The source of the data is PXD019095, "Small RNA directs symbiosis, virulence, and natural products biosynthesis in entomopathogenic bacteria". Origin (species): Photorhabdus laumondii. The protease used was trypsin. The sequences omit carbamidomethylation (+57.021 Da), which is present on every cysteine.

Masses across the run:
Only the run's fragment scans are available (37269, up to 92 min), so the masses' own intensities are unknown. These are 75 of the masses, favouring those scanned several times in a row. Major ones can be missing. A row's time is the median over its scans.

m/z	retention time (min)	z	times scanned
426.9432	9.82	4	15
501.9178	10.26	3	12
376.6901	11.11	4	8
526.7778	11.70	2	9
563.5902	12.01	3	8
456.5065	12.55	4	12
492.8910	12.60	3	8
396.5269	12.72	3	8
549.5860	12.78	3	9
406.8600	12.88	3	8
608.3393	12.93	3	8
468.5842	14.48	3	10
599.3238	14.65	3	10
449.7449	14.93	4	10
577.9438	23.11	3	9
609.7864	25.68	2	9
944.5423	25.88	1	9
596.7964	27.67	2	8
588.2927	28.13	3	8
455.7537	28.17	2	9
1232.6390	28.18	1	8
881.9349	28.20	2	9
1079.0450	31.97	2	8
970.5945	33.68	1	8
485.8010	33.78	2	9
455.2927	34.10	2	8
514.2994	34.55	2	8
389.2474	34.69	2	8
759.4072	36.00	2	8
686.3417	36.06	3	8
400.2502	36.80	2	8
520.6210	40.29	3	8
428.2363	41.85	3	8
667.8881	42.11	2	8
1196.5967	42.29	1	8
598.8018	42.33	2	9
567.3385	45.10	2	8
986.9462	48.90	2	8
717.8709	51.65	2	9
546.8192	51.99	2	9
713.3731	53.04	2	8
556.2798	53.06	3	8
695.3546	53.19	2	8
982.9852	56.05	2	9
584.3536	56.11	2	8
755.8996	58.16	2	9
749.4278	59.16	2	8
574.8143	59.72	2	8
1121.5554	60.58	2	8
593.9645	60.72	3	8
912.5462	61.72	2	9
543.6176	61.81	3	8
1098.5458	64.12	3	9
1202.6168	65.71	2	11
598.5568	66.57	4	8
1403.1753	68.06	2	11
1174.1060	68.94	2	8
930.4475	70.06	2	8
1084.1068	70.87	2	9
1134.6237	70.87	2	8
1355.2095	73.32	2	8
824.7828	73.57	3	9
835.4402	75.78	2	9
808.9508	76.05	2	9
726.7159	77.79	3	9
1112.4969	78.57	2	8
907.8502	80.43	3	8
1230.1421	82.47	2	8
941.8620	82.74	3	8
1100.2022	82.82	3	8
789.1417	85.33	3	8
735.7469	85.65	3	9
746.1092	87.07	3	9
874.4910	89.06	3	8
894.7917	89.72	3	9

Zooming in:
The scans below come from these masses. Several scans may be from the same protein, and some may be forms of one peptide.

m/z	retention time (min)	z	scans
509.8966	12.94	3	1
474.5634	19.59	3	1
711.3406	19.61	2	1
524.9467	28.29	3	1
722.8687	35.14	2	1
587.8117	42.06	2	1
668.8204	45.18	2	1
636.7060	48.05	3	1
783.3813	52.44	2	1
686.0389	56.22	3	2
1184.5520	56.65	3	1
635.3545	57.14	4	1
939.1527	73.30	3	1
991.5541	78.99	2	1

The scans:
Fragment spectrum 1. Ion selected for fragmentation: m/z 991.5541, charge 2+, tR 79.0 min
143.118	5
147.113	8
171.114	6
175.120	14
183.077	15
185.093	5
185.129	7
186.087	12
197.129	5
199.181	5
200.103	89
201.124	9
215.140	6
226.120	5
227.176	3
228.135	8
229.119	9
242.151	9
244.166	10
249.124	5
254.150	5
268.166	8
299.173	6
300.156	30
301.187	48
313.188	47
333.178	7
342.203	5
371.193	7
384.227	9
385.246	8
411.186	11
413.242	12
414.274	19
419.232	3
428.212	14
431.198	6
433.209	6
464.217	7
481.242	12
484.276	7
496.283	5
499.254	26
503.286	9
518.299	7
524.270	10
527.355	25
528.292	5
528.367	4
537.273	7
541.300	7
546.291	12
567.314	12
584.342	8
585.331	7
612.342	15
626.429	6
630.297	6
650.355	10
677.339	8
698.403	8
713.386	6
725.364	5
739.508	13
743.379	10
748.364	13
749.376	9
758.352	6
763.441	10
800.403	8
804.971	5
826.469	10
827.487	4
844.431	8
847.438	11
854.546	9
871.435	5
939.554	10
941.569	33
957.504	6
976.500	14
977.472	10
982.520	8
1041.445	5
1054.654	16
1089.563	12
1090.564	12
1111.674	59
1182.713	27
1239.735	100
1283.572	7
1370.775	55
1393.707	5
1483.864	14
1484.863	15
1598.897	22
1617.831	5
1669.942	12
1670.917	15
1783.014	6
Proposed sequence: AQLADLMGAGLSDLVLIGPK, high
Protein: Virulence protein (GPY51_03335, A0A6L9JFY8)
Fragment matches:
m/z 143.118: int GL-CO
m/z 147.113: y1
m/z 171.114: int GL
m/z 183.077: b2-NH3
m/z 185.129: int LA
m/z 186.087: int GAG
m/z 199.181: int LI-CO
m/z 200.103: b2
m/z 201.124: int LS
m/z 227.176: int LI
m/z 229.119: int DL
m/z 242.151: int QL
m/z 244.166: y2
m/z 268.166: int IGP
m/z 299.173: int GAGL
m/z 300.156: int LAD
m/z 301.187: y3
m/z 313.188: b3
m/z 384.227: b4
m/z 413.242: int LADL
m/z 414.274: y4
m/z 428.212: int QLAD
m/z 431.198: int ADLM
m/z 481.242: b5-H2O
m/z 499.254: b5
m/z 527.355: y5
m/z 528.367: y5 iso1
m/z 584.342: a6
m/z 612.342: b6
m/z 626.429: y6
m/z 725.364: b7-H2O
m/z 739.508: y7
m/z 743.379: b7
m/z 800.403: b8
m/z 826.469: y17-H2O^2+
m/z 854.546: y8
m/z 871.435: b9
m/z 941.569: y9
m/z 1054.654: y10
m/z 1111.674: y11
m/z 1182.713: y12
m/z 1239.735: y13
m/z 1370.775: y14
m/z 1483.864: y15
m/z 1484.863: y15 iso1
m/z 1598.897: y16
m/z 1669.942: y17
m/z 1783.014: y18

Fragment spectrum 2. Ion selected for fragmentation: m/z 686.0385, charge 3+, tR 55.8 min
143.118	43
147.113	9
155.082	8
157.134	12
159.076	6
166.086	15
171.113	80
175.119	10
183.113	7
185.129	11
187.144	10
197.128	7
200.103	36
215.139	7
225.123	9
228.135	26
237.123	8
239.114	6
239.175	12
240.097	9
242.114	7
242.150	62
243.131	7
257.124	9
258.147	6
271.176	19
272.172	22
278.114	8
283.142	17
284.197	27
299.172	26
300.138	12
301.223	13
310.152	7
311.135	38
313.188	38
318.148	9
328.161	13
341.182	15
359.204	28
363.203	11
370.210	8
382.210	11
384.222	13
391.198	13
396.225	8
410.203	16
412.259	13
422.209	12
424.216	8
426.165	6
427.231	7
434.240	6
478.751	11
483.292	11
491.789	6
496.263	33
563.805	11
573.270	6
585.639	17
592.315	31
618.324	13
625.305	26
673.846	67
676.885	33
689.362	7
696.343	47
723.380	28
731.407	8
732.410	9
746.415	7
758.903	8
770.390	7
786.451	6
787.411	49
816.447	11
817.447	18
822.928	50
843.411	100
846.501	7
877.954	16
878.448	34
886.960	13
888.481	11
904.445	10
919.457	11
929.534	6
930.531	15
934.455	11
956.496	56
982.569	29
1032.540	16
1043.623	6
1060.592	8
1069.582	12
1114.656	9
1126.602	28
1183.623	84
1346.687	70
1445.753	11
Proposed sequence: VALQAGAVYGGLIFAEHSPR, high
Protein: Multifunctional fusion protein (trpCF, A0A6L9JM73)
Fragment matches:
m/z 143.118: a2
m/z 157.134: int AL-CO
m/z 171.113: b2
m/z 175.119: y1
m/z 185.129: int AL
m/z 200.103: int QA
m/z 228.135: int GAV
m/z 242.150: int LQ
m/z 257.124: int QAG
m/z 272.172: y2
m/z 278.114: int YGG
m/z 284.197: b3
m/z 299.172: int AGAV
m/z 313.188: int ALQ
m/z 328.161: int QAGA
m/z 359.204: y3
m/z 370.210: int LQAG
m/z 384.222: int ALQA
m/z 391.198: int GAVY
m/z 412.259: b4
m/z 422.209: y7^2+
m/z 478.751: y8^2+
m/z 483.292: b5
m/z 496.263: y4
m/z 563.805: y10^2+
m/z 592.315: y11^2+
m/z 625.305: y5
m/z 673.846: y12^2+
m/z 696.343: y6
m/z 723.380: y13^2+
m/z 758.903: y14^2+
m/z 787.411: y15^2+
m/z 822.928: y16^2+
m/z 843.411: y7
m/z 877.954: y17-H2O^2+
m/z 878.448: y17-NH3^2+
m/z 886.960: y17^2+
m/z 956.496: y8
m/z 1069.582: y9
m/z 1126.602: y10
m/z 1183.623: y11
m/z 1346.687: y12
m/z 1445.753: y13

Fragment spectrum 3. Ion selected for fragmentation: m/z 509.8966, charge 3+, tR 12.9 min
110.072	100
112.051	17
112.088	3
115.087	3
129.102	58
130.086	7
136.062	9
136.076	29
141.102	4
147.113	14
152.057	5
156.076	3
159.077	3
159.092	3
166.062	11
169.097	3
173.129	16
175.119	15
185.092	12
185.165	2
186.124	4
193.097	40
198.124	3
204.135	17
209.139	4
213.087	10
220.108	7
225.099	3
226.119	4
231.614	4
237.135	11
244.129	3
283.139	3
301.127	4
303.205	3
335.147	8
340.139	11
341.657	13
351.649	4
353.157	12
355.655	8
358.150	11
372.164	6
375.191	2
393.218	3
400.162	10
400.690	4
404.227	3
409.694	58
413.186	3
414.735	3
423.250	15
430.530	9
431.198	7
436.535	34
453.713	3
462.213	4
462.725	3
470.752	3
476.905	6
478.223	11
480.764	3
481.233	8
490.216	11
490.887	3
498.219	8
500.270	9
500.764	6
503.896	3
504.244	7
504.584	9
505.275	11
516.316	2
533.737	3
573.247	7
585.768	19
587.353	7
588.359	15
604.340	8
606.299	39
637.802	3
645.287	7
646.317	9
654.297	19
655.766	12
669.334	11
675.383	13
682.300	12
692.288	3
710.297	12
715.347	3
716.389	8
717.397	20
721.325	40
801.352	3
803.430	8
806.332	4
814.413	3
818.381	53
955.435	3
Proposed sequence: GYHSQHPDGSWTR, high
Protein: Virulence protein (GPY51_03335, A0A6L9JFY8)
Fragment matches:
m/z 110.072: immonium H
m/z 112.088: immonium R-NH3
m/z 136.076: immonium Y
m/z 159.092: immonium W
m/z 175.119: y1
m/z 185.092: int PD-CO
m/z 193.097: a2
m/z 213.087: int PD
m/z 225.099: int HS
m/z 301.127: int YH
m/z 335.147: int HSQ-H2O
m/z 340.139: b3-H2O
m/z 353.157: int HSQ
m/z 355.655: b6^2+
m/z 358.150: b3
m/z 400.690: y7-H2O^2+
m/z 409.694: y7^2+
m/z 436.535: y11^3+
m/z 478.223: y8^2+
m/z 490.216: int HSQH
m/z 490.887: y12^3+
m/z 503.896: prec-H2O^3+
m/z 573.247: b5
m/z 585.768: y10^2+
m/z 606.299: y5
m/z 645.287: y11-H2O^2+
m/z 654.297: y11^2+
m/z 682.300: a6
m/z 692.288: b6-H2O
m/z 710.297: b6
m/z 721.325: y6
m/z 801.352: y7-NH3
m/z 818.381: y7
m/z 955.435: y8

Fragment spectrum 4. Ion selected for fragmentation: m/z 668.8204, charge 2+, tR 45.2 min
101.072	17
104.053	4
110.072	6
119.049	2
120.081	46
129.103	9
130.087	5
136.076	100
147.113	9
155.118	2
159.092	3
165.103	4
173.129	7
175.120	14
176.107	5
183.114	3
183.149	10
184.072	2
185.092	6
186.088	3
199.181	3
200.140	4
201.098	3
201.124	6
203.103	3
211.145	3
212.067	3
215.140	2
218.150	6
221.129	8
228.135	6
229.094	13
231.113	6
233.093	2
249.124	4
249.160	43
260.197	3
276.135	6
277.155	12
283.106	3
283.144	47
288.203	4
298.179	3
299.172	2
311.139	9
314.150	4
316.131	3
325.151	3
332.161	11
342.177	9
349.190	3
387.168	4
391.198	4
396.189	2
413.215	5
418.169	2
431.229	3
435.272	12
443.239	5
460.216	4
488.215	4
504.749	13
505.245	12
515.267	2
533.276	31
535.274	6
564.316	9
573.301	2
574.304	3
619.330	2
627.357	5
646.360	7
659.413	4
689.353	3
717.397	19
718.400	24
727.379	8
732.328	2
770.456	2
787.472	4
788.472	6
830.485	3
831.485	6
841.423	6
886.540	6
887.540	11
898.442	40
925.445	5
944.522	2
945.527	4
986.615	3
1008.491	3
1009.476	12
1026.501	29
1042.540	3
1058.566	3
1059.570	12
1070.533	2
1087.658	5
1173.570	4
Proposed sequence: YFQGNYEFLR, high
Protein: Multifunctional fusion protein (trpCF, A0A6L9JM73)
Fragment matches:
m/z 101.072: immonium Q
m/z 120.081: immonium F
m/z 136.076: immonium Y
m/z 175.120: y1
m/z 186.088: int QG
m/z 276.135: int FQ
m/z 283.144: a2
m/z 288.203: y2
m/z 311.139: b2
m/z 435.272: y3
m/z 504.749: y8-H2O^2+
m/z 505.245: y8-NH3^2+
m/z 564.316: y4
m/z 727.379: y5
m/z 841.423: y6
m/z 898.442: y7
m/z 1008.491: y8-H2O
m/z 1009.476: y8-NH3
m/z 1026.501: y8
m/z 1173.570: y9

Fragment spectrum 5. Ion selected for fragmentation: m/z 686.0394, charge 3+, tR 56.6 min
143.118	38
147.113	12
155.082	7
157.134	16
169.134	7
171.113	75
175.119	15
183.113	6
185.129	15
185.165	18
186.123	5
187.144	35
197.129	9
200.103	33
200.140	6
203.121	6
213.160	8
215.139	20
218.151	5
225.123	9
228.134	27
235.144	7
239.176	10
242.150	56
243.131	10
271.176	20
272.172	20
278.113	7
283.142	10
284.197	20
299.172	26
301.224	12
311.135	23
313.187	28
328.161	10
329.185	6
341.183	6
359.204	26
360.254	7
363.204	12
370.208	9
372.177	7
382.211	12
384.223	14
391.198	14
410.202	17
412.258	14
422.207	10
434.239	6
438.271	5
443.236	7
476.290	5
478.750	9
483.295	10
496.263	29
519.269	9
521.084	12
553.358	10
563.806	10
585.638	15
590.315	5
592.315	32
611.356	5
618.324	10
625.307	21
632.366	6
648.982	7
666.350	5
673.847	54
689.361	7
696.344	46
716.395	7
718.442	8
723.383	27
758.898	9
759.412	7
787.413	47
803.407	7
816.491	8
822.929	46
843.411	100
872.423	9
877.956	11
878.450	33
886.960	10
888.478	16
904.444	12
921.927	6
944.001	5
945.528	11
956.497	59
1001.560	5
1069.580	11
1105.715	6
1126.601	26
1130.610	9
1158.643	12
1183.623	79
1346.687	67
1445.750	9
Same precursor as scan 2. The peaks in common include that scan's y12, y12^2+, y13, y13^2+, y14^2+, y15^2+, y16^2+ and y17^2+.
Proposed sequence: VALQAGAVYGGLIFAEHSPR, high
Protein: Multifunctional fusion protein (trpCF, A0A6L9JM73)
Fragment matches:
m/z 143.118: a2
m/z 157.134: int AL-CO
m/z 171.113: b2
m/z 175.119: y1
m/z 185.129: int AL
m/z 200.103: int QA
m/z 228.134: int GAV
m/z 242.150: int LQ
m/z 272.172: y2
m/z 278.113: int YGG
m/z 284.197: b3
m/z 299.172: int AGAV
m/z 313.187: int ALQ
m/z 328.161: int QAGA
m/z 359.204: y3
m/z 370.208: int LQAG
m/z 384.223: int ALQA
m/z 391.198: int GAVY
m/z 412.258: b4
m/z 422.207: y7^2+
m/z 478.750: y8^2+
m/z 483.295: b5
m/z 496.263: y4
m/z 563.806: y10^2+
m/z 592.315: y11^2+
m/z 611.356: b7
m/z 625.307: y5
m/z 673.847: y12^2+
m/z 696.344: y6
m/z 723.383: y13^2+
m/z 758.898: y14^2+
m/z 759.412: y14^2+ iso1
m/z 787.413: y15^2+
m/z 822.929: y16^2+
m/z 843.411: y7
m/z 877.956: y17-H2O^2+
m/z 878.450: y17-NH3^2+
m/z 886.960: y17^2+
m/z 956.497: y8
m/z 1069.580: y9
m/z 1126.601: y10
m/z 1183.623: y11
m/z 1346.687: y12
m/z 1445.750: y13

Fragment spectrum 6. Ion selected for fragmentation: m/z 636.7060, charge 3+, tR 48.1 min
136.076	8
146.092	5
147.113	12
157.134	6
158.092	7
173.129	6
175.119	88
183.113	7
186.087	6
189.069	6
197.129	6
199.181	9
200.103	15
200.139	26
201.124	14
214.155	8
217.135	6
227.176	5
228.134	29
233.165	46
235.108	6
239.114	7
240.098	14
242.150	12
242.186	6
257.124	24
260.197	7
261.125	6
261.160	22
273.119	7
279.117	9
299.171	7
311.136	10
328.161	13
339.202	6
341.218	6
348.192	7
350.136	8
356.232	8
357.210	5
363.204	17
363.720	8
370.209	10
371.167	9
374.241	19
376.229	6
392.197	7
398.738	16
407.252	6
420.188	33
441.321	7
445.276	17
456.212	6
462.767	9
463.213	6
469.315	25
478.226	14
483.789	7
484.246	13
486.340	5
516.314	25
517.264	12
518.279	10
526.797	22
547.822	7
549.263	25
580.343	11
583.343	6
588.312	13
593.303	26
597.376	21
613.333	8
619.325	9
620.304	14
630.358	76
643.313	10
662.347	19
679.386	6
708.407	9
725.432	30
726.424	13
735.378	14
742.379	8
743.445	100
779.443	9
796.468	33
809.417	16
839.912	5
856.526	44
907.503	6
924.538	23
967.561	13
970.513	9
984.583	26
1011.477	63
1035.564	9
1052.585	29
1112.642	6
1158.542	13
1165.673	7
Proposed sequence: KINIQQAQQIINAANLK, high
Protein: Multifunctional fusion protein (trpCF, A0A6L9JM73)
Fragment matches:
m/z 147.113: y1
m/z 158.092: int NA-CO
m/z 186.087: int NA
m/z 199.181: int II-CO
m/z 200.103: int QA
m/z 200.139: int IN-CO
m/z 214.155: int IQ-CO
m/z 227.176: int II
m/z 228.134: int IN
m/z 242.150: int IQ
m/z 242.186: b2
m/z 257.124: int QQ
m/z 260.197: y2
m/z 299.171: int INA
m/z 328.161: int QQA
m/z 339.202: b3-NH3
m/z 341.218: int INI
m/z 356.232: b3
m/z 357.210: y3-NH3
m/z 370.209: int IQQ
m/z 371.167: int NAAN
m/z 374.241: y3
m/z 398.738: b7^2+
m/z 441.321: a4
m/z 445.276: y4
m/z 462.767: b8^2+
m/z 469.315: b4
m/z 484.246: int NIQQ
m/z 516.314: y5
m/z 518.279: b9-NH3^2+
m/z 526.797: b9^2+
m/z 580.343: b5-NH3
m/z 583.343: b10^2+
m/z 597.376: b5
m/z 613.333: y6-NH3
m/z 630.358: y6
m/z 708.407: b6-NH3
m/z 725.432: b6
m/z 726.424: b6 iso1
m/z 743.445: y7
m/z 779.443: b7-NH3
m/z 796.468: b7
m/z 856.526: y8
m/z 907.503: b8-NH3
m/z 967.561: y9-NH3
m/z 984.583: y9
m/z 1035.564: b9-NH3
m/z 1052.585: b9
m/z 1112.642: y10
m/z 1165.673: b10

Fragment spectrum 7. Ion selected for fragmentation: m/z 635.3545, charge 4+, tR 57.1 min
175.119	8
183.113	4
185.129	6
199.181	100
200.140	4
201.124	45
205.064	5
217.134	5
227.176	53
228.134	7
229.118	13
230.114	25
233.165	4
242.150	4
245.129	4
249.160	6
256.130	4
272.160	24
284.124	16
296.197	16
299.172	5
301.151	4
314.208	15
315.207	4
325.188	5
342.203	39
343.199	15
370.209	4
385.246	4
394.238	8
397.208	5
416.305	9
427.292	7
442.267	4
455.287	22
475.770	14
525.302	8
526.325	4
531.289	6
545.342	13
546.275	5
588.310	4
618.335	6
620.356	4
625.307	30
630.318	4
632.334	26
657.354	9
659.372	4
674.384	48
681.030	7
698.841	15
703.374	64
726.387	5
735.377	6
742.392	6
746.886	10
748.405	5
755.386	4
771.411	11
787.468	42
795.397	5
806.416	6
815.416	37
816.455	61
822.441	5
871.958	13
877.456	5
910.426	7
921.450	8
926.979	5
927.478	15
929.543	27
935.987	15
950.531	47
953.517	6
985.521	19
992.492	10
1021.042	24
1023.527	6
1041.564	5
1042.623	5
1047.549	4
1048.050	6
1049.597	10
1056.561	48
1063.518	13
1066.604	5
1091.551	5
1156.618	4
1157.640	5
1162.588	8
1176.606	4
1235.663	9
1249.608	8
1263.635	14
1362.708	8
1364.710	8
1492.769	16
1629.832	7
Proposed sequence: ILSLAAVQLHGAEGEVYIEELRK, high
Protein: Multifunctional fusion protein (trpCF, A0A6L9JM73)
Fragment matches:
m/z 183.113: int LS-H2O
m/z 185.129: int LA
m/z 199.181: a2
m/z 200.140: y3-NH3^2+
m/z 201.124: int LS
m/z 227.176: b2
m/z 228.134: int VQ
m/z 242.150: int QL
m/z 272.160: int SLA
m/z 296.197: b3-H2O
m/z 299.172: int AVQ
m/z 314.208: b3
m/z 315.207: b3 iso1
m/z 343.199: int SLAA
m/z 370.209: int AAVQ
m/z 385.246: int LSLA
m/z 394.238: y6^2+
m/z 427.292: b4
m/z 475.770: y7^2+
m/z 525.302: y8^2+
m/z 545.342: y4
m/z 618.335: y10^2+
m/z 657.354: y17^3+
m/z 674.384: y5
m/z 681.030: y18^3+
m/z 746.886: y13^2+
m/z 771.411: y21^3+
m/z 787.468: y6
m/z 806.416: y14-H2O^2+
m/z 815.416: y14^2+
m/z 871.958: y15^2+
m/z 926.979: y16-H2O^2+
m/z 927.478: y16-NH3^2+
m/z 935.987: y16^2+
m/z 950.531: y7
m/z 985.521: y17^2+
m/z 1021.042: y18^2+
m/z 1047.549: y19-H2O^2+
m/z 1048.050: y19-NH3^2+
m/z 1049.597: y8
m/z 1056.561: y19^2+
m/z 1156.618: y21^2+
m/z 1235.663: y10
m/z 1364.710: y11
m/z 1492.769: y13
m/z 1629.832: y14
Probable co-eluting peptide: LDILIATDVAAR [z=2] - y1 175.119, b2 229.118, b3 342.203, b4 455.287, y5 531.289, y6 632.334, y7 703.374, y8 816.455, y9 929.543, y10 1042.623, y11 1157.640

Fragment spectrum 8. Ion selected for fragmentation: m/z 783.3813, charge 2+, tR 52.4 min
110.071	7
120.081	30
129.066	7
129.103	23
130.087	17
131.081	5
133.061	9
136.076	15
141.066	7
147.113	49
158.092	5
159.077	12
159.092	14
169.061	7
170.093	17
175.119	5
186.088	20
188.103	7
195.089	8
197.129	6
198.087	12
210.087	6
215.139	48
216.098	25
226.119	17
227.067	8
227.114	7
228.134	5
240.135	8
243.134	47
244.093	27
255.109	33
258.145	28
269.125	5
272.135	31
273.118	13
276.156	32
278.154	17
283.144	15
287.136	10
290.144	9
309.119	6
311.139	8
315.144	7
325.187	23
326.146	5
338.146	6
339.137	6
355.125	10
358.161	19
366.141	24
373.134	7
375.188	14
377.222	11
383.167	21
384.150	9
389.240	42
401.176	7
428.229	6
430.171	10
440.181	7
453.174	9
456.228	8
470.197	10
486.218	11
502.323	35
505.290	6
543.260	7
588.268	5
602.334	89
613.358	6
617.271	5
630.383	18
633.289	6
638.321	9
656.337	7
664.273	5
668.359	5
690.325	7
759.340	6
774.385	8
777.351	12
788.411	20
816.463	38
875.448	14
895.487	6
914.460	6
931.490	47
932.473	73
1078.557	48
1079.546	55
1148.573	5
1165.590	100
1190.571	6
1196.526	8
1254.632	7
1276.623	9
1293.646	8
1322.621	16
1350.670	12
Proposed sequence: GGTGQSFDWQLLEK, high
Protein: Multifunctional fusion protein (trpCF, A0A6L9JM73)
Fragment matches:
m/z 120.081: immonium F
m/z 129.103: y1-H2O
m/z 130.087: y1-NH3
m/z 131.081: int GT-CO
m/z 141.066: int GT-H2O
m/z 147.113: y1
m/z 158.092: int GQ-CO
m/z 159.077: int GT
m/z 159.092: immonium W
m/z 186.088: int GQ
m/z 188.103: a3
m/z 198.087: b3-H2O
m/z 215.139: int LE-CO
m/z 216.098: b3
m/z 243.134: int LE
m/z 255.109: b4-H2O
m/z 258.145: y2-H2O
m/z 269.125: int TGQ-H2O
m/z 273.118: b4
m/z 276.156: y2
m/z 287.136: int TGQ
m/z 315.144: int WQ
m/z 383.167: b5-H2O
m/z 384.150: b5-NH3
m/z 389.240: y3
m/z 401.176: b5
m/z 428.229: int WQL
m/z 430.171: int DWQ
m/z 470.197: b6-H2O
m/z 502.323: y4
m/z 543.260: int DWQL
m/z 613.358: y5-NH3
m/z 617.271: b7-H2O
m/z 630.383: y5
m/z 638.321: y10-H2O^2+
m/z 774.385: prec-H2O^2+
m/z 816.463: y6
m/z 914.460: y7-NH3
m/z 931.490: y7
m/z 1078.557: y8
m/z 1079.546: y8 iso1
m/z 1148.573: y9-NH3
m/z 1165.590: y9
m/z 1276.623: y10-NH3
m/z 1293.646: y10
m/z 1350.670: y11

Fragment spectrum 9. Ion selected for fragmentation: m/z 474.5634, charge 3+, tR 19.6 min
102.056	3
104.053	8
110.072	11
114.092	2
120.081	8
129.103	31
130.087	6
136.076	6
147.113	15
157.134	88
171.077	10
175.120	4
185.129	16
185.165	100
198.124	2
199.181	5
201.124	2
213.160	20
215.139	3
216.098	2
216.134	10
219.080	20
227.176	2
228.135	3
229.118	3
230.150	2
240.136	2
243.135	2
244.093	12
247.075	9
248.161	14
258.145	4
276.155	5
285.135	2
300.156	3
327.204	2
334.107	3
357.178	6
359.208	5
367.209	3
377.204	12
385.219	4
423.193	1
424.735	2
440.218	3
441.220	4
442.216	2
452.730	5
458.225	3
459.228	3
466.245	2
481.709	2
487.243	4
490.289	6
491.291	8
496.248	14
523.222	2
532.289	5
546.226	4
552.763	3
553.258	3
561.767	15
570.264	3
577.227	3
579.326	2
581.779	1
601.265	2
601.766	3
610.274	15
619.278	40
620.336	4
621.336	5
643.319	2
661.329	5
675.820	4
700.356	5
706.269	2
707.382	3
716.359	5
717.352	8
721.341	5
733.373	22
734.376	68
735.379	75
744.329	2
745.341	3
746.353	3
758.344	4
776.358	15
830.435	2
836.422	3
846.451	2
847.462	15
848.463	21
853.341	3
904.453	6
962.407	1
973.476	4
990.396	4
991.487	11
Proposed sequence: AIDMSKDEFHTK, high
Protein: Multifunctional fusion protein (trpCF, A0A6L9JM73)
Fragment matches:
m/z 102.056: immonium E
m/z 104.053: immonium M
m/z 110.072: immonium H
m/z 120.081: immonium F
m/z 129.103: y1-H2O
m/z 130.087: y1-NH3
m/z 147.113: y1
m/z 157.134: a2
m/z 185.129: b2
m/z 230.150: y2-H2O
m/z 248.161: y2
m/z 300.156: b3
m/z 334.107: int DMS
m/z 367.209: y3-H2O
m/z 385.219: y3
m/z 452.730: y7^2+
m/z 487.243: y8-H2O^2+
m/z 496.248: y8^2+
m/z 532.289: y4
m/z 552.763: y9-H2O^2+
m/z 553.258: y9-NH3^2+
m/z 561.767: y9^2+
m/z 610.274: y10-H2O^2+
m/z 619.278: y10^2+
m/z 643.319: y5-H2O
m/z 661.329: y5
m/z 675.820: y11^2+
m/z 744.329: b7-NH3
m/z 758.344: y6-H2O
m/z 776.358: y6
m/z 904.453: y7
m/z 973.476: y8-H2O
m/z 991.487: y8
Probable co-eluting peptide: VINELTEK [z=2] - b2 213.160, y2 276.155, b3 327.204, y3 377.204, y4 490.289, y6 733.373, y7 846.451

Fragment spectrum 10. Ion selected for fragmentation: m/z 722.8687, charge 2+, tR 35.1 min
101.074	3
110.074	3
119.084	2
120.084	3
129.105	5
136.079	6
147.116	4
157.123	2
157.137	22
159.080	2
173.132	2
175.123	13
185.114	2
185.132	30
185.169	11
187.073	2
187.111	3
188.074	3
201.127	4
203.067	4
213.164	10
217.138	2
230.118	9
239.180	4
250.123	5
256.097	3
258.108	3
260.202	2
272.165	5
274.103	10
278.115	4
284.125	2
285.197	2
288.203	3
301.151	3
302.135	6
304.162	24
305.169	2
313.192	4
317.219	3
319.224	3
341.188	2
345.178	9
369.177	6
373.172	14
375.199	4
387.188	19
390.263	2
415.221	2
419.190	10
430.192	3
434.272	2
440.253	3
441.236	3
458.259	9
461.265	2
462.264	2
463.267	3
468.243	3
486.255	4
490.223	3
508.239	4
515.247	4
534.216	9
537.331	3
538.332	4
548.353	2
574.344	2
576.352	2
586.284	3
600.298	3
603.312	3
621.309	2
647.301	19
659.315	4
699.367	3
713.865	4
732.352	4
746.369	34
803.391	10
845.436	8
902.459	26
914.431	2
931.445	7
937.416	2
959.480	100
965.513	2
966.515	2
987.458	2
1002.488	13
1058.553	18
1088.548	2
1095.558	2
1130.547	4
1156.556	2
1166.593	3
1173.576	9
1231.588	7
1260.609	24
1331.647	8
Proposed sequence: IASDVGGVVLDDER, high
Protein: Cell division protein ZipA (zipA, Q7N6Y5)
Fragment matches:
m/z 159.080: int AS
m/z 185.169: int VL-CO
m/z 203.067: int SD
m/z 213.164: int VL
m/z 256.097: int ASD-H2O
m/z 274.103: int ASD
m/z 284.125: int SDV-H2O
m/z 302.135: int SDV
m/z 304.162: y2
m/z 305.169: y2 iso1
m/z 313.192: int VGGV
m/z 369.177: b4-H2O
m/z 373.172: int ASDV
m/z 387.188: b4
m/z 419.190: y3
m/z 458.259: a5
m/z 468.243: b5-H2O
m/z 486.255: b5
m/z 534.216: y4
m/z 600.298: b7
m/z 647.301: y5
m/z 699.367: b8
m/z 713.865: prec-H2O^2+
m/z 746.369: y6
m/z 845.436: y7
m/z 902.459: y8
m/z 959.480: y9
m/z 1058.553: y10
m/z 1156.556: y11-NH3
m/z 1173.576: y11
m/z 1260.609: y12
m/z 1331.647: y13

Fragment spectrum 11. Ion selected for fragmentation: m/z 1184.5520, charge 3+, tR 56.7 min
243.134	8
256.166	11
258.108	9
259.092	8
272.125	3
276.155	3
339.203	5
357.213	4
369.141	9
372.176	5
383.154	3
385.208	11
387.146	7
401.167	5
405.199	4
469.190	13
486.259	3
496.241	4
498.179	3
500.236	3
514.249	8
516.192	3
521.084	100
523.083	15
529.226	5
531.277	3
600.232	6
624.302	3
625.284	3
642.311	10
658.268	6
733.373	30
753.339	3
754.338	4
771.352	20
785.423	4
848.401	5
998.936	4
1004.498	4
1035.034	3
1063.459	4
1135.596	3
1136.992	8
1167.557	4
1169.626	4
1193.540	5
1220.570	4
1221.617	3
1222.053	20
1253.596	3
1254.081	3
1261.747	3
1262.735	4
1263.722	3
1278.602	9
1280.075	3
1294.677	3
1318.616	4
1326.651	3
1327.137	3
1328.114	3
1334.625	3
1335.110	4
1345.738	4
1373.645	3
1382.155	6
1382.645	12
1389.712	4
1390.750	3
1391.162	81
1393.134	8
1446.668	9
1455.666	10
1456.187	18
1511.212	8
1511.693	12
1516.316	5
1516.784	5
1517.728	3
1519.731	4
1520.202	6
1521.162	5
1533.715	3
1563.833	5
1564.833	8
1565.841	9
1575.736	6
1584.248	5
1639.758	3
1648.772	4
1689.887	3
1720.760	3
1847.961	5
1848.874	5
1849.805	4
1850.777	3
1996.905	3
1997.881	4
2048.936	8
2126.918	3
Proposed sequence: AAIEEQEPQLGLFEFEEQNESERN(deam)GSAIEEK, high
Protein: Cell division protein ZipA (zipA, Q7N6Y5)
Fragment matches:
m/z 243.134: int IE
m/z 256.166: b3
m/z 258.108: int EQ
m/z 259.092: int EE
m/z 276.155: y2
m/z 339.203: int PQL
m/z 357.213: a4
m/z 369.141: int EEQ-H2O
m/z 372.176: int IEE
m/z 385.208: b4
m/z 387.146: int EEQ
m/z 405.199: y3
m/z 486.259: a5
m/z 496.241: b5-H2O
m/z 500.236: int IEEQ
m/z 514.249: b5
m/z 516.192: int EEQE
m/z 624.302: b6-H2O
m/z 625.284: b6-NH3
m/z 642.311: b6
m/z 733.373: y7
m/z 753.339: b7-H2O
m/z 754.338: b7-NH3
m/z 771.352: b7
m/z 848.401: y8
m/z 998.936: y17^2+
m/z 1004.498: y9
m/z 1063.459: y18^2+
m/z 1136.992: y19^2+
m/z 1193.540: y20^2+
m/z 1220.570: y11
m/z 1222.053: y21^2+
m/z 1278.602: y22^2+
m/z 1382.155: y24-H2O^2+
m/z 1382.645: y24-NH3^2+
m/z 1391.162: y24^2+
m/z 1455.666: y25^2+
m/z 1456.187: y25^2+ iso1
m/z 1639.758: y28-H2O^2+
m/z 1720.760: y15
m/z 1849.805: y16
m/z 1996.905: y17
m/z 1997.881: y17 iso1

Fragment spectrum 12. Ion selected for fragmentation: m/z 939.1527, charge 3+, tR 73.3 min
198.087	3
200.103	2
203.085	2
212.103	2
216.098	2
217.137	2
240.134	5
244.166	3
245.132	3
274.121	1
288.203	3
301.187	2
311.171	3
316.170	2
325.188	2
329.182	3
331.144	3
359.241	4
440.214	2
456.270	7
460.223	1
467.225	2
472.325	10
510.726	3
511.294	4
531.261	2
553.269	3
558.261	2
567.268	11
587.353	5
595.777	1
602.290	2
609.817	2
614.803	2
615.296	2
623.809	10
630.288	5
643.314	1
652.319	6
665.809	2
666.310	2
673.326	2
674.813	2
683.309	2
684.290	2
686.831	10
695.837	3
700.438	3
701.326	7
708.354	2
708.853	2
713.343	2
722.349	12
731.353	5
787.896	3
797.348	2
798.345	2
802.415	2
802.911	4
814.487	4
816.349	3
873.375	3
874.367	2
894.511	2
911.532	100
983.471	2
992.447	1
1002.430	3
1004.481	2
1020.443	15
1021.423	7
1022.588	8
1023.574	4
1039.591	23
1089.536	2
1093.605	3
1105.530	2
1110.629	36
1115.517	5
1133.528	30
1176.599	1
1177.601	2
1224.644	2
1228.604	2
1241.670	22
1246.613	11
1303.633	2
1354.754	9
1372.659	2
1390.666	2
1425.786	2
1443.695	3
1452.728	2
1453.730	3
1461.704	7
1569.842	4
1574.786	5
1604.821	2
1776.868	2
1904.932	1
Proposed sequence: ELSHYAN(deam)GFLIGSALMAQPNLDLALR, high
Protein: Multifunctional fusion protein (trpCF, A0A6L9JM73)
Fragment matches:
m/z 198.087: int GSA-H2O
m/z 200.103: int AQ
m/z 203.085: int MA
m/z 212.103: int PN
m/z 216.098: int GSA
m/z 217.137: int LM-CO
m/z 245.132: int LM
m/z 288.203: y2
m/z 316.170: int ALM
m/z 325.188: int PNL
m/z 329.182: int IGSA
m/z 331.144: int MAQ
m/z 359.241: y3
m/z 440.214: int PNLD
m/z 456.270: y8^2+
m/z 467.225: b4
m/z 472.325: y4
m/z 510.726: b9^2+
m/z 511.294: y9-H2O^2+
m/z 558.261: b10-H2O^2+
m/z 567.268: b10^2+
m/z 587.353: y5
m/z 602.290: a5
m/z 614.803: b11-H2O^2+
m/z 615.296: b11-NH3^2+
m/z 623.809: b11^2+
m/z 630.288: b5
m/z 643.314: b12-H2O^2+
m/z 652.319: b12^2+
m/z 673.326: a6
m/z 686.831: b13-H2O^2+
m/z 695.837: b13^2+
m/z 700.438: y6
m/z 701.326: b6
m/z 722.349: b14-H2O^2+
m/z 731.353: b14^2+
m/z 787.896: b15^2+
m/z 798.345: b7-H2O
m/z 814.487: y7
m/z 816.349: b7
m/z 873.375: b8
m/z 874.367: b8 iso1
m/z 894.511: y8-NH3
m/z 911.532: y8
m/z 992.447: a9
m/z 1002.430: b9-H2O
m/z 1020.443: b9
m/z 1039.591: y9
m/z 1105.530: a10
m/z 1110.629: y10
m/z 1115.517: b10-H2O
m/z 1133.528: b10
m/z 1224.644: y11-NH3
m/z 1228.604: b11-H2O
m/z 1241.670: y11
m/z 1246.613: b11
m/z 1303.633: b12
m/z 1354.754: y12
m/z 1372.659: b13-H2O
m/z 1390.666: b13
m/z 1425.786: y13
m/z 1443.695: b14-H2O
m/z 1461.704: b14
m/z 1569.842: y15
m/z 1574.786: b15
m/z 1776.868: b17
m/z 1904.932: b18

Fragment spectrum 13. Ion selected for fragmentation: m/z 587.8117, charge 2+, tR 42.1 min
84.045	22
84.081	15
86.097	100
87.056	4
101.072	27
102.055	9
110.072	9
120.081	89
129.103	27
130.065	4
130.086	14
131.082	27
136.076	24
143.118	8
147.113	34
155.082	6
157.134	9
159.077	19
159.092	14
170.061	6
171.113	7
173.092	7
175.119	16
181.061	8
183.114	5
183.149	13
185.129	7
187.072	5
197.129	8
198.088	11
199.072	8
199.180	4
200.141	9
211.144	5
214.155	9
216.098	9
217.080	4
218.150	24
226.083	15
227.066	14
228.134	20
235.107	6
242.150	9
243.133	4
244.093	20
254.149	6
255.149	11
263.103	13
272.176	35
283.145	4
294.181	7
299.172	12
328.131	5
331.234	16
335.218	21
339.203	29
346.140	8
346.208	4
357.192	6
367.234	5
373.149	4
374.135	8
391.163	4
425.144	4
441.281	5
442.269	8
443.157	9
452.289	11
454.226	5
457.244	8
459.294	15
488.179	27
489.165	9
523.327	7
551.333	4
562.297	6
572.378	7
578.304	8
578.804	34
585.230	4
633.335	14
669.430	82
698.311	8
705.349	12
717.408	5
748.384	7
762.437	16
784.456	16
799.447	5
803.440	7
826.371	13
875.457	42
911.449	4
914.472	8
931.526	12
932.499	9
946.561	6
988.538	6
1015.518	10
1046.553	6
Proposed sequence: QDFDPIQIAK, high
Protein: Multifunctional fusion protein (trpCF, A0A6L9JM73)
Fragment matches:
m/z 84.045: immonium Q-NH3
m/z 84.081: immonium K-NH3
m/z 86.097: immonium L/I
m/z 101.072: a1
m/z 120.081: immonium F
m/z 129.103: y1-H2O
m/z 130.086: y1-NH3
m/z 147.113: y1
m/z 157.134: int IA-CO
m/z 183.149: int PI-CO
m/z 185.129: int IA
m/z 200.141: y2-H2O
m/z 211.144: int PI
m/z 214.155: int IQ-CO
m/z 216.098: a2
m/z 218.150: y2
m/z 226.083: b2-H2O
m/z 227.066: b2-NH3
m/z 235.107: int DF-CO
m/z 242.150: int IQ
m/z 244.093: b2
m/z 263.103: int DF
m/z 331.234: y3
m/z 335.218: y6^2+
m/z 339.203: int PIQ
m/z 373.149: b3-H2O
m/z 374.135: b3-NH3
m/z 391.163: b3
m/z 441.281: y4-H2O
m/z 442.269: y4-NH3
m/z 452.289: int PIQI
m/z 454.226: int DPIQ
m/z 459.294: y4
m/z 488.179: b4-H2O
m/z 489.165: b4-NH3
m/z 523.327: int PIQIA
m/z 572.378: y5
m/z 578.804: prec-H2O^2+
m/z 585.230: b5-H2O
m/z 669.430: y6
m/z 698.311: b6-H2O
m/z 784.456: y7
m/z 826.371: b7-H2O
m/z 931.526: y8
m/z 1046.553: y9

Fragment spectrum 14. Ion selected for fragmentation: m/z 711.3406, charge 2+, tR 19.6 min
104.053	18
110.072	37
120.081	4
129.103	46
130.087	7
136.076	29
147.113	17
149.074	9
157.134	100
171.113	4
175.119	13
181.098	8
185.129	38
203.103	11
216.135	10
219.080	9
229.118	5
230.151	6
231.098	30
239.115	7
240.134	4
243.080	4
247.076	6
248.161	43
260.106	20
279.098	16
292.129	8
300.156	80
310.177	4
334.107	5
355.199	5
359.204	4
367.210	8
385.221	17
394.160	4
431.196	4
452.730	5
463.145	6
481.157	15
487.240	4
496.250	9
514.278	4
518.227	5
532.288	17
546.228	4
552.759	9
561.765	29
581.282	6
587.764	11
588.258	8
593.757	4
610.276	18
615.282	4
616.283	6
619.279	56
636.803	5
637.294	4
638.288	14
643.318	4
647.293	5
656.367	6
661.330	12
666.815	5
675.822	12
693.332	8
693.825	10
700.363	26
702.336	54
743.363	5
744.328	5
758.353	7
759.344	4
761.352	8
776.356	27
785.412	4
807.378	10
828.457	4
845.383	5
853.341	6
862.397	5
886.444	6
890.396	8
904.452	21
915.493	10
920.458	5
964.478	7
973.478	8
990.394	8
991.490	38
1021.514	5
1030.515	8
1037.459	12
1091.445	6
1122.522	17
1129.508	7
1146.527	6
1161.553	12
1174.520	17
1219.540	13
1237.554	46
The same neutral mass as scan 9, in a different charge state and at about the same time. Recurring here: scan 9's y6, y7, y7^2+, y8, y8^2+, y9^2+, y10^2+ and y11^2+.
Proposed sequence: AIDMSKDEFHTK, high
Protein: Multifunctional fusion protein (trpCF, A0A6L9JM73)
Fragment matches:
m/z 104.053: immonium M
m/z 110.072: immonium H
m/z 120.081: immonium F
m/z 129.103: y1-H2O
m/z 130.087: y1-NH3
m/z 147.113: y1
m/z 157.134: a2
m/z 185.129: b2
m/z 216.135: int SK
m/z 219.080: int MS
m/z 229.118: int ID
m/z 230.151: y2-H2O
m/z 239.115: int HT
m/z 247.076: int DM
m/z 248.161: y2
m/z 300.156: b3
m/z 334.107: int DMS
m/z 367.210: y3-H2O
m/z 385.221: y3
m/z 431.196: b4
m/z 452.730: y7^2+
m/z 487.240: y8-H2O^2+
m/z 496.250: y8^2+
m/z 514.278: y4-H2O
m/z 518.227: b5
m/z 532.288: y4
m/z 552.759: y9-H2O^2+
m/z 561.765: y9^2+
m/z 587.764: b10^2+
m/z 588.258: b10^2+ iso1
m/z 610.276: y10-H2O^2+
m/z 619.279: y10^2+
m/z 638.288: b11^2+
m/z 643.318: y5-H2O
m/z 661.330: y5
m/z 666.815: y11-H2O^2+
m/z 675.822: y11^2+
m/z 702.336: prec-H2O^2+
m/z 744.328: b7-NH3
m/z 758.353: y6-H2O
m/z 759.344: y6-H2O iso1
m/z 761.352: b7
m/z 776.356: y6
m/z 862.397: a8
m/z 886.444: y7-H2O
m/z 890.396: b8
m/z 904.452: y7
m/z 973.478: y8-H2O
m/z 991.490: y8
m/z 1037.459: b9
m/z 1122.522: y9
m/z 1146.527: a10
m/z 1174.520: b10
m/z 1219.540: y10-H2O
m/z 1237.554: y10
Probable co-eluting peptide: MQMDSKPEALDR [z=2] - y1 175.119, b2 260.106, y6 700.363, y7 828.457, y8 915.493, y9 1030.515, y10 1161.553

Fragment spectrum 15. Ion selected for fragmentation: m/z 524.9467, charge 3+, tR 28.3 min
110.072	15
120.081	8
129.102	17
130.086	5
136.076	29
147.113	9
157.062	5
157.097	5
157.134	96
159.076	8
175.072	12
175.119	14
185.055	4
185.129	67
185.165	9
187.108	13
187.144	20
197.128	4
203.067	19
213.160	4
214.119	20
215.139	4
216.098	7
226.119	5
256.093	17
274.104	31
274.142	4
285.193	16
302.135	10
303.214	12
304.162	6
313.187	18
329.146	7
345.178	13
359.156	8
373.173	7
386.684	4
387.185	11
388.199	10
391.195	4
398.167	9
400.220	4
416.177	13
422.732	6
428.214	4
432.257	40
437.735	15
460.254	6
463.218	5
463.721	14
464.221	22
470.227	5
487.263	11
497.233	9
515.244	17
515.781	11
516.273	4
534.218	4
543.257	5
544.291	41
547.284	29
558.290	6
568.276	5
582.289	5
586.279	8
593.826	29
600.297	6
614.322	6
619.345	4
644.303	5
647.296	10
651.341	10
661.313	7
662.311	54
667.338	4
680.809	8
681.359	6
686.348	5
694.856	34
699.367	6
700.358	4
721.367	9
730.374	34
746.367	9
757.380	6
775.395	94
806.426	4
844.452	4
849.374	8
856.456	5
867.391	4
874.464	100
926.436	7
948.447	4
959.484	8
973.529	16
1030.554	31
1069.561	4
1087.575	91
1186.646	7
Against scan 10, the neutral mass is about 128.10 Da heavier. The peaks in common include that scan's b4, b7 and b8. Moved by the same mass: that scan's y2 to 432.257 (y3 here), y3 to 547.284 (y4 here), y4 to 662.311 (y5 here), y5 to 775.395 (y6 here), y6 to 874.464 (y7 here).
Proposed sequence: IASDVGGVVLDDERK, high
Protein: Cell division protein ZipA (zipA, Q7N6Y5)
Fragment matches:
m/z 129.102: y1-H2O
m/z 130.086: y1-NH3
m/z 147.113: y1
m/z 157.097: int VG
m/z 157.134: a2
m/z 159.076: int AS
m/z 175.072: int SD-CO
m/z 185.055: int SD-H2O
m/z 185.129: b2
m/z 185.165: int VL-CO
m/z 203.067: int SD
m/z 213.160: int VL
m/z 214.119: int VGG
m/z 256.093: int ASD-H2O
m/z 274.104: int ASD
m/z 274.142: y4^2+
m/z 302.135: int SDV
m/z 303.214: y2
m/z 313.187: int VGGV
m/z 329.146: int DVGG
m/z 359.156: int SDVG
m/z 373.173: int ASDV
m/z 387.185: b4
m/z 388.199: y6^2+
m/z 432.257: y3
m/z 437.735: y7^2+
m/z 515.781: y9^2+
m/z 544.291: y10^2+
m/z 547.284: y4
m/z 582.289: b7-H2O
m/z 593.826: y11^2+
m/z 600.297: b7
m/z 644.303: y5-H2O
m/z 651.341: y12^2+
m/z 662.311: y5
m/z 681.359: b8-H2O
m/z 686.348: y13-NH3^2+
m/z 694.856: y13^2+
m/z 699.367: b8
m/z 721.367: y14-H2O^2+
m/z 730.374: y14^2+
m/z 757.380: y6-H2O
m/z 775.395: y6
m/z 856.456: y7-H2O
m/z 874.464: y7
m/z 973.529: y8
m/z 1030.554: y9
m/z 1069.561: y10-H2O
m/z 1087.575: y10
m/z 1186.646: y11

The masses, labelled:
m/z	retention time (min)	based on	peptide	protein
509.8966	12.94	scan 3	GYHSQHPDGSWTR	Virulence protein (A0A6L9JFY8)
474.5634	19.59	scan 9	AIDMSKDEFHTK	trpCF
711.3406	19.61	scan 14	AIDMSKDEFHTK	trpCF
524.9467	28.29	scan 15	IASDVGGVVLDDERK	zipA
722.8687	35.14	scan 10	IASDVGGVVLDDER	zipA
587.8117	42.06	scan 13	QDFDPIQIAK	trpCF
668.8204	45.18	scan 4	YFQGNYEFLR	trpCF
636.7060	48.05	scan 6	KINIQQAQQIINAANLK	trpCF
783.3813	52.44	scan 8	GGTGQSFDWQLLEK	trpCF
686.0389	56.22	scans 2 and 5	VALQAGAVYGGLIFAEHSPR	trpCF
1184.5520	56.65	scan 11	AAIEEQEPQLGLFEFEEQNESERN(deam)GSAIEEK	zipA
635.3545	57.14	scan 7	ILSLAAVQLHGAEGEVYIEELRK	trpCF
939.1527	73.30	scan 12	ELSHYAN(deam)GFLIGSALMAQPNLDLALR	trpCF
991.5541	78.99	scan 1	AQLADLMGAGLSDLVLIGPK	Virulence protein (A0A6L9JFY8)

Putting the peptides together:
- Scans 1 and 3: 2 peptides of Virulence protein (GPY51_03335, A0A6L9JFY8). These scans cover residues 479-491 and 507-526 of its 1476 residues.
- Scans 2, 4, 5, 6, 7, 8, 9, 12, 13 and 14: 8 peptides of Multifunctional fusion protein (trpCF, A0A6L9JM73). These scans cover residues 67-76, 93-102, 226-251, 271-307, 326-348, 359-370 and 384-397 of its 454 residues.
- Scans 10, 11 and 15: 3 peptides of Cell division protein ZipA (zipA, Q7N6Y5). These scans cover residues 120-150 and 267-281 of its 303 residues.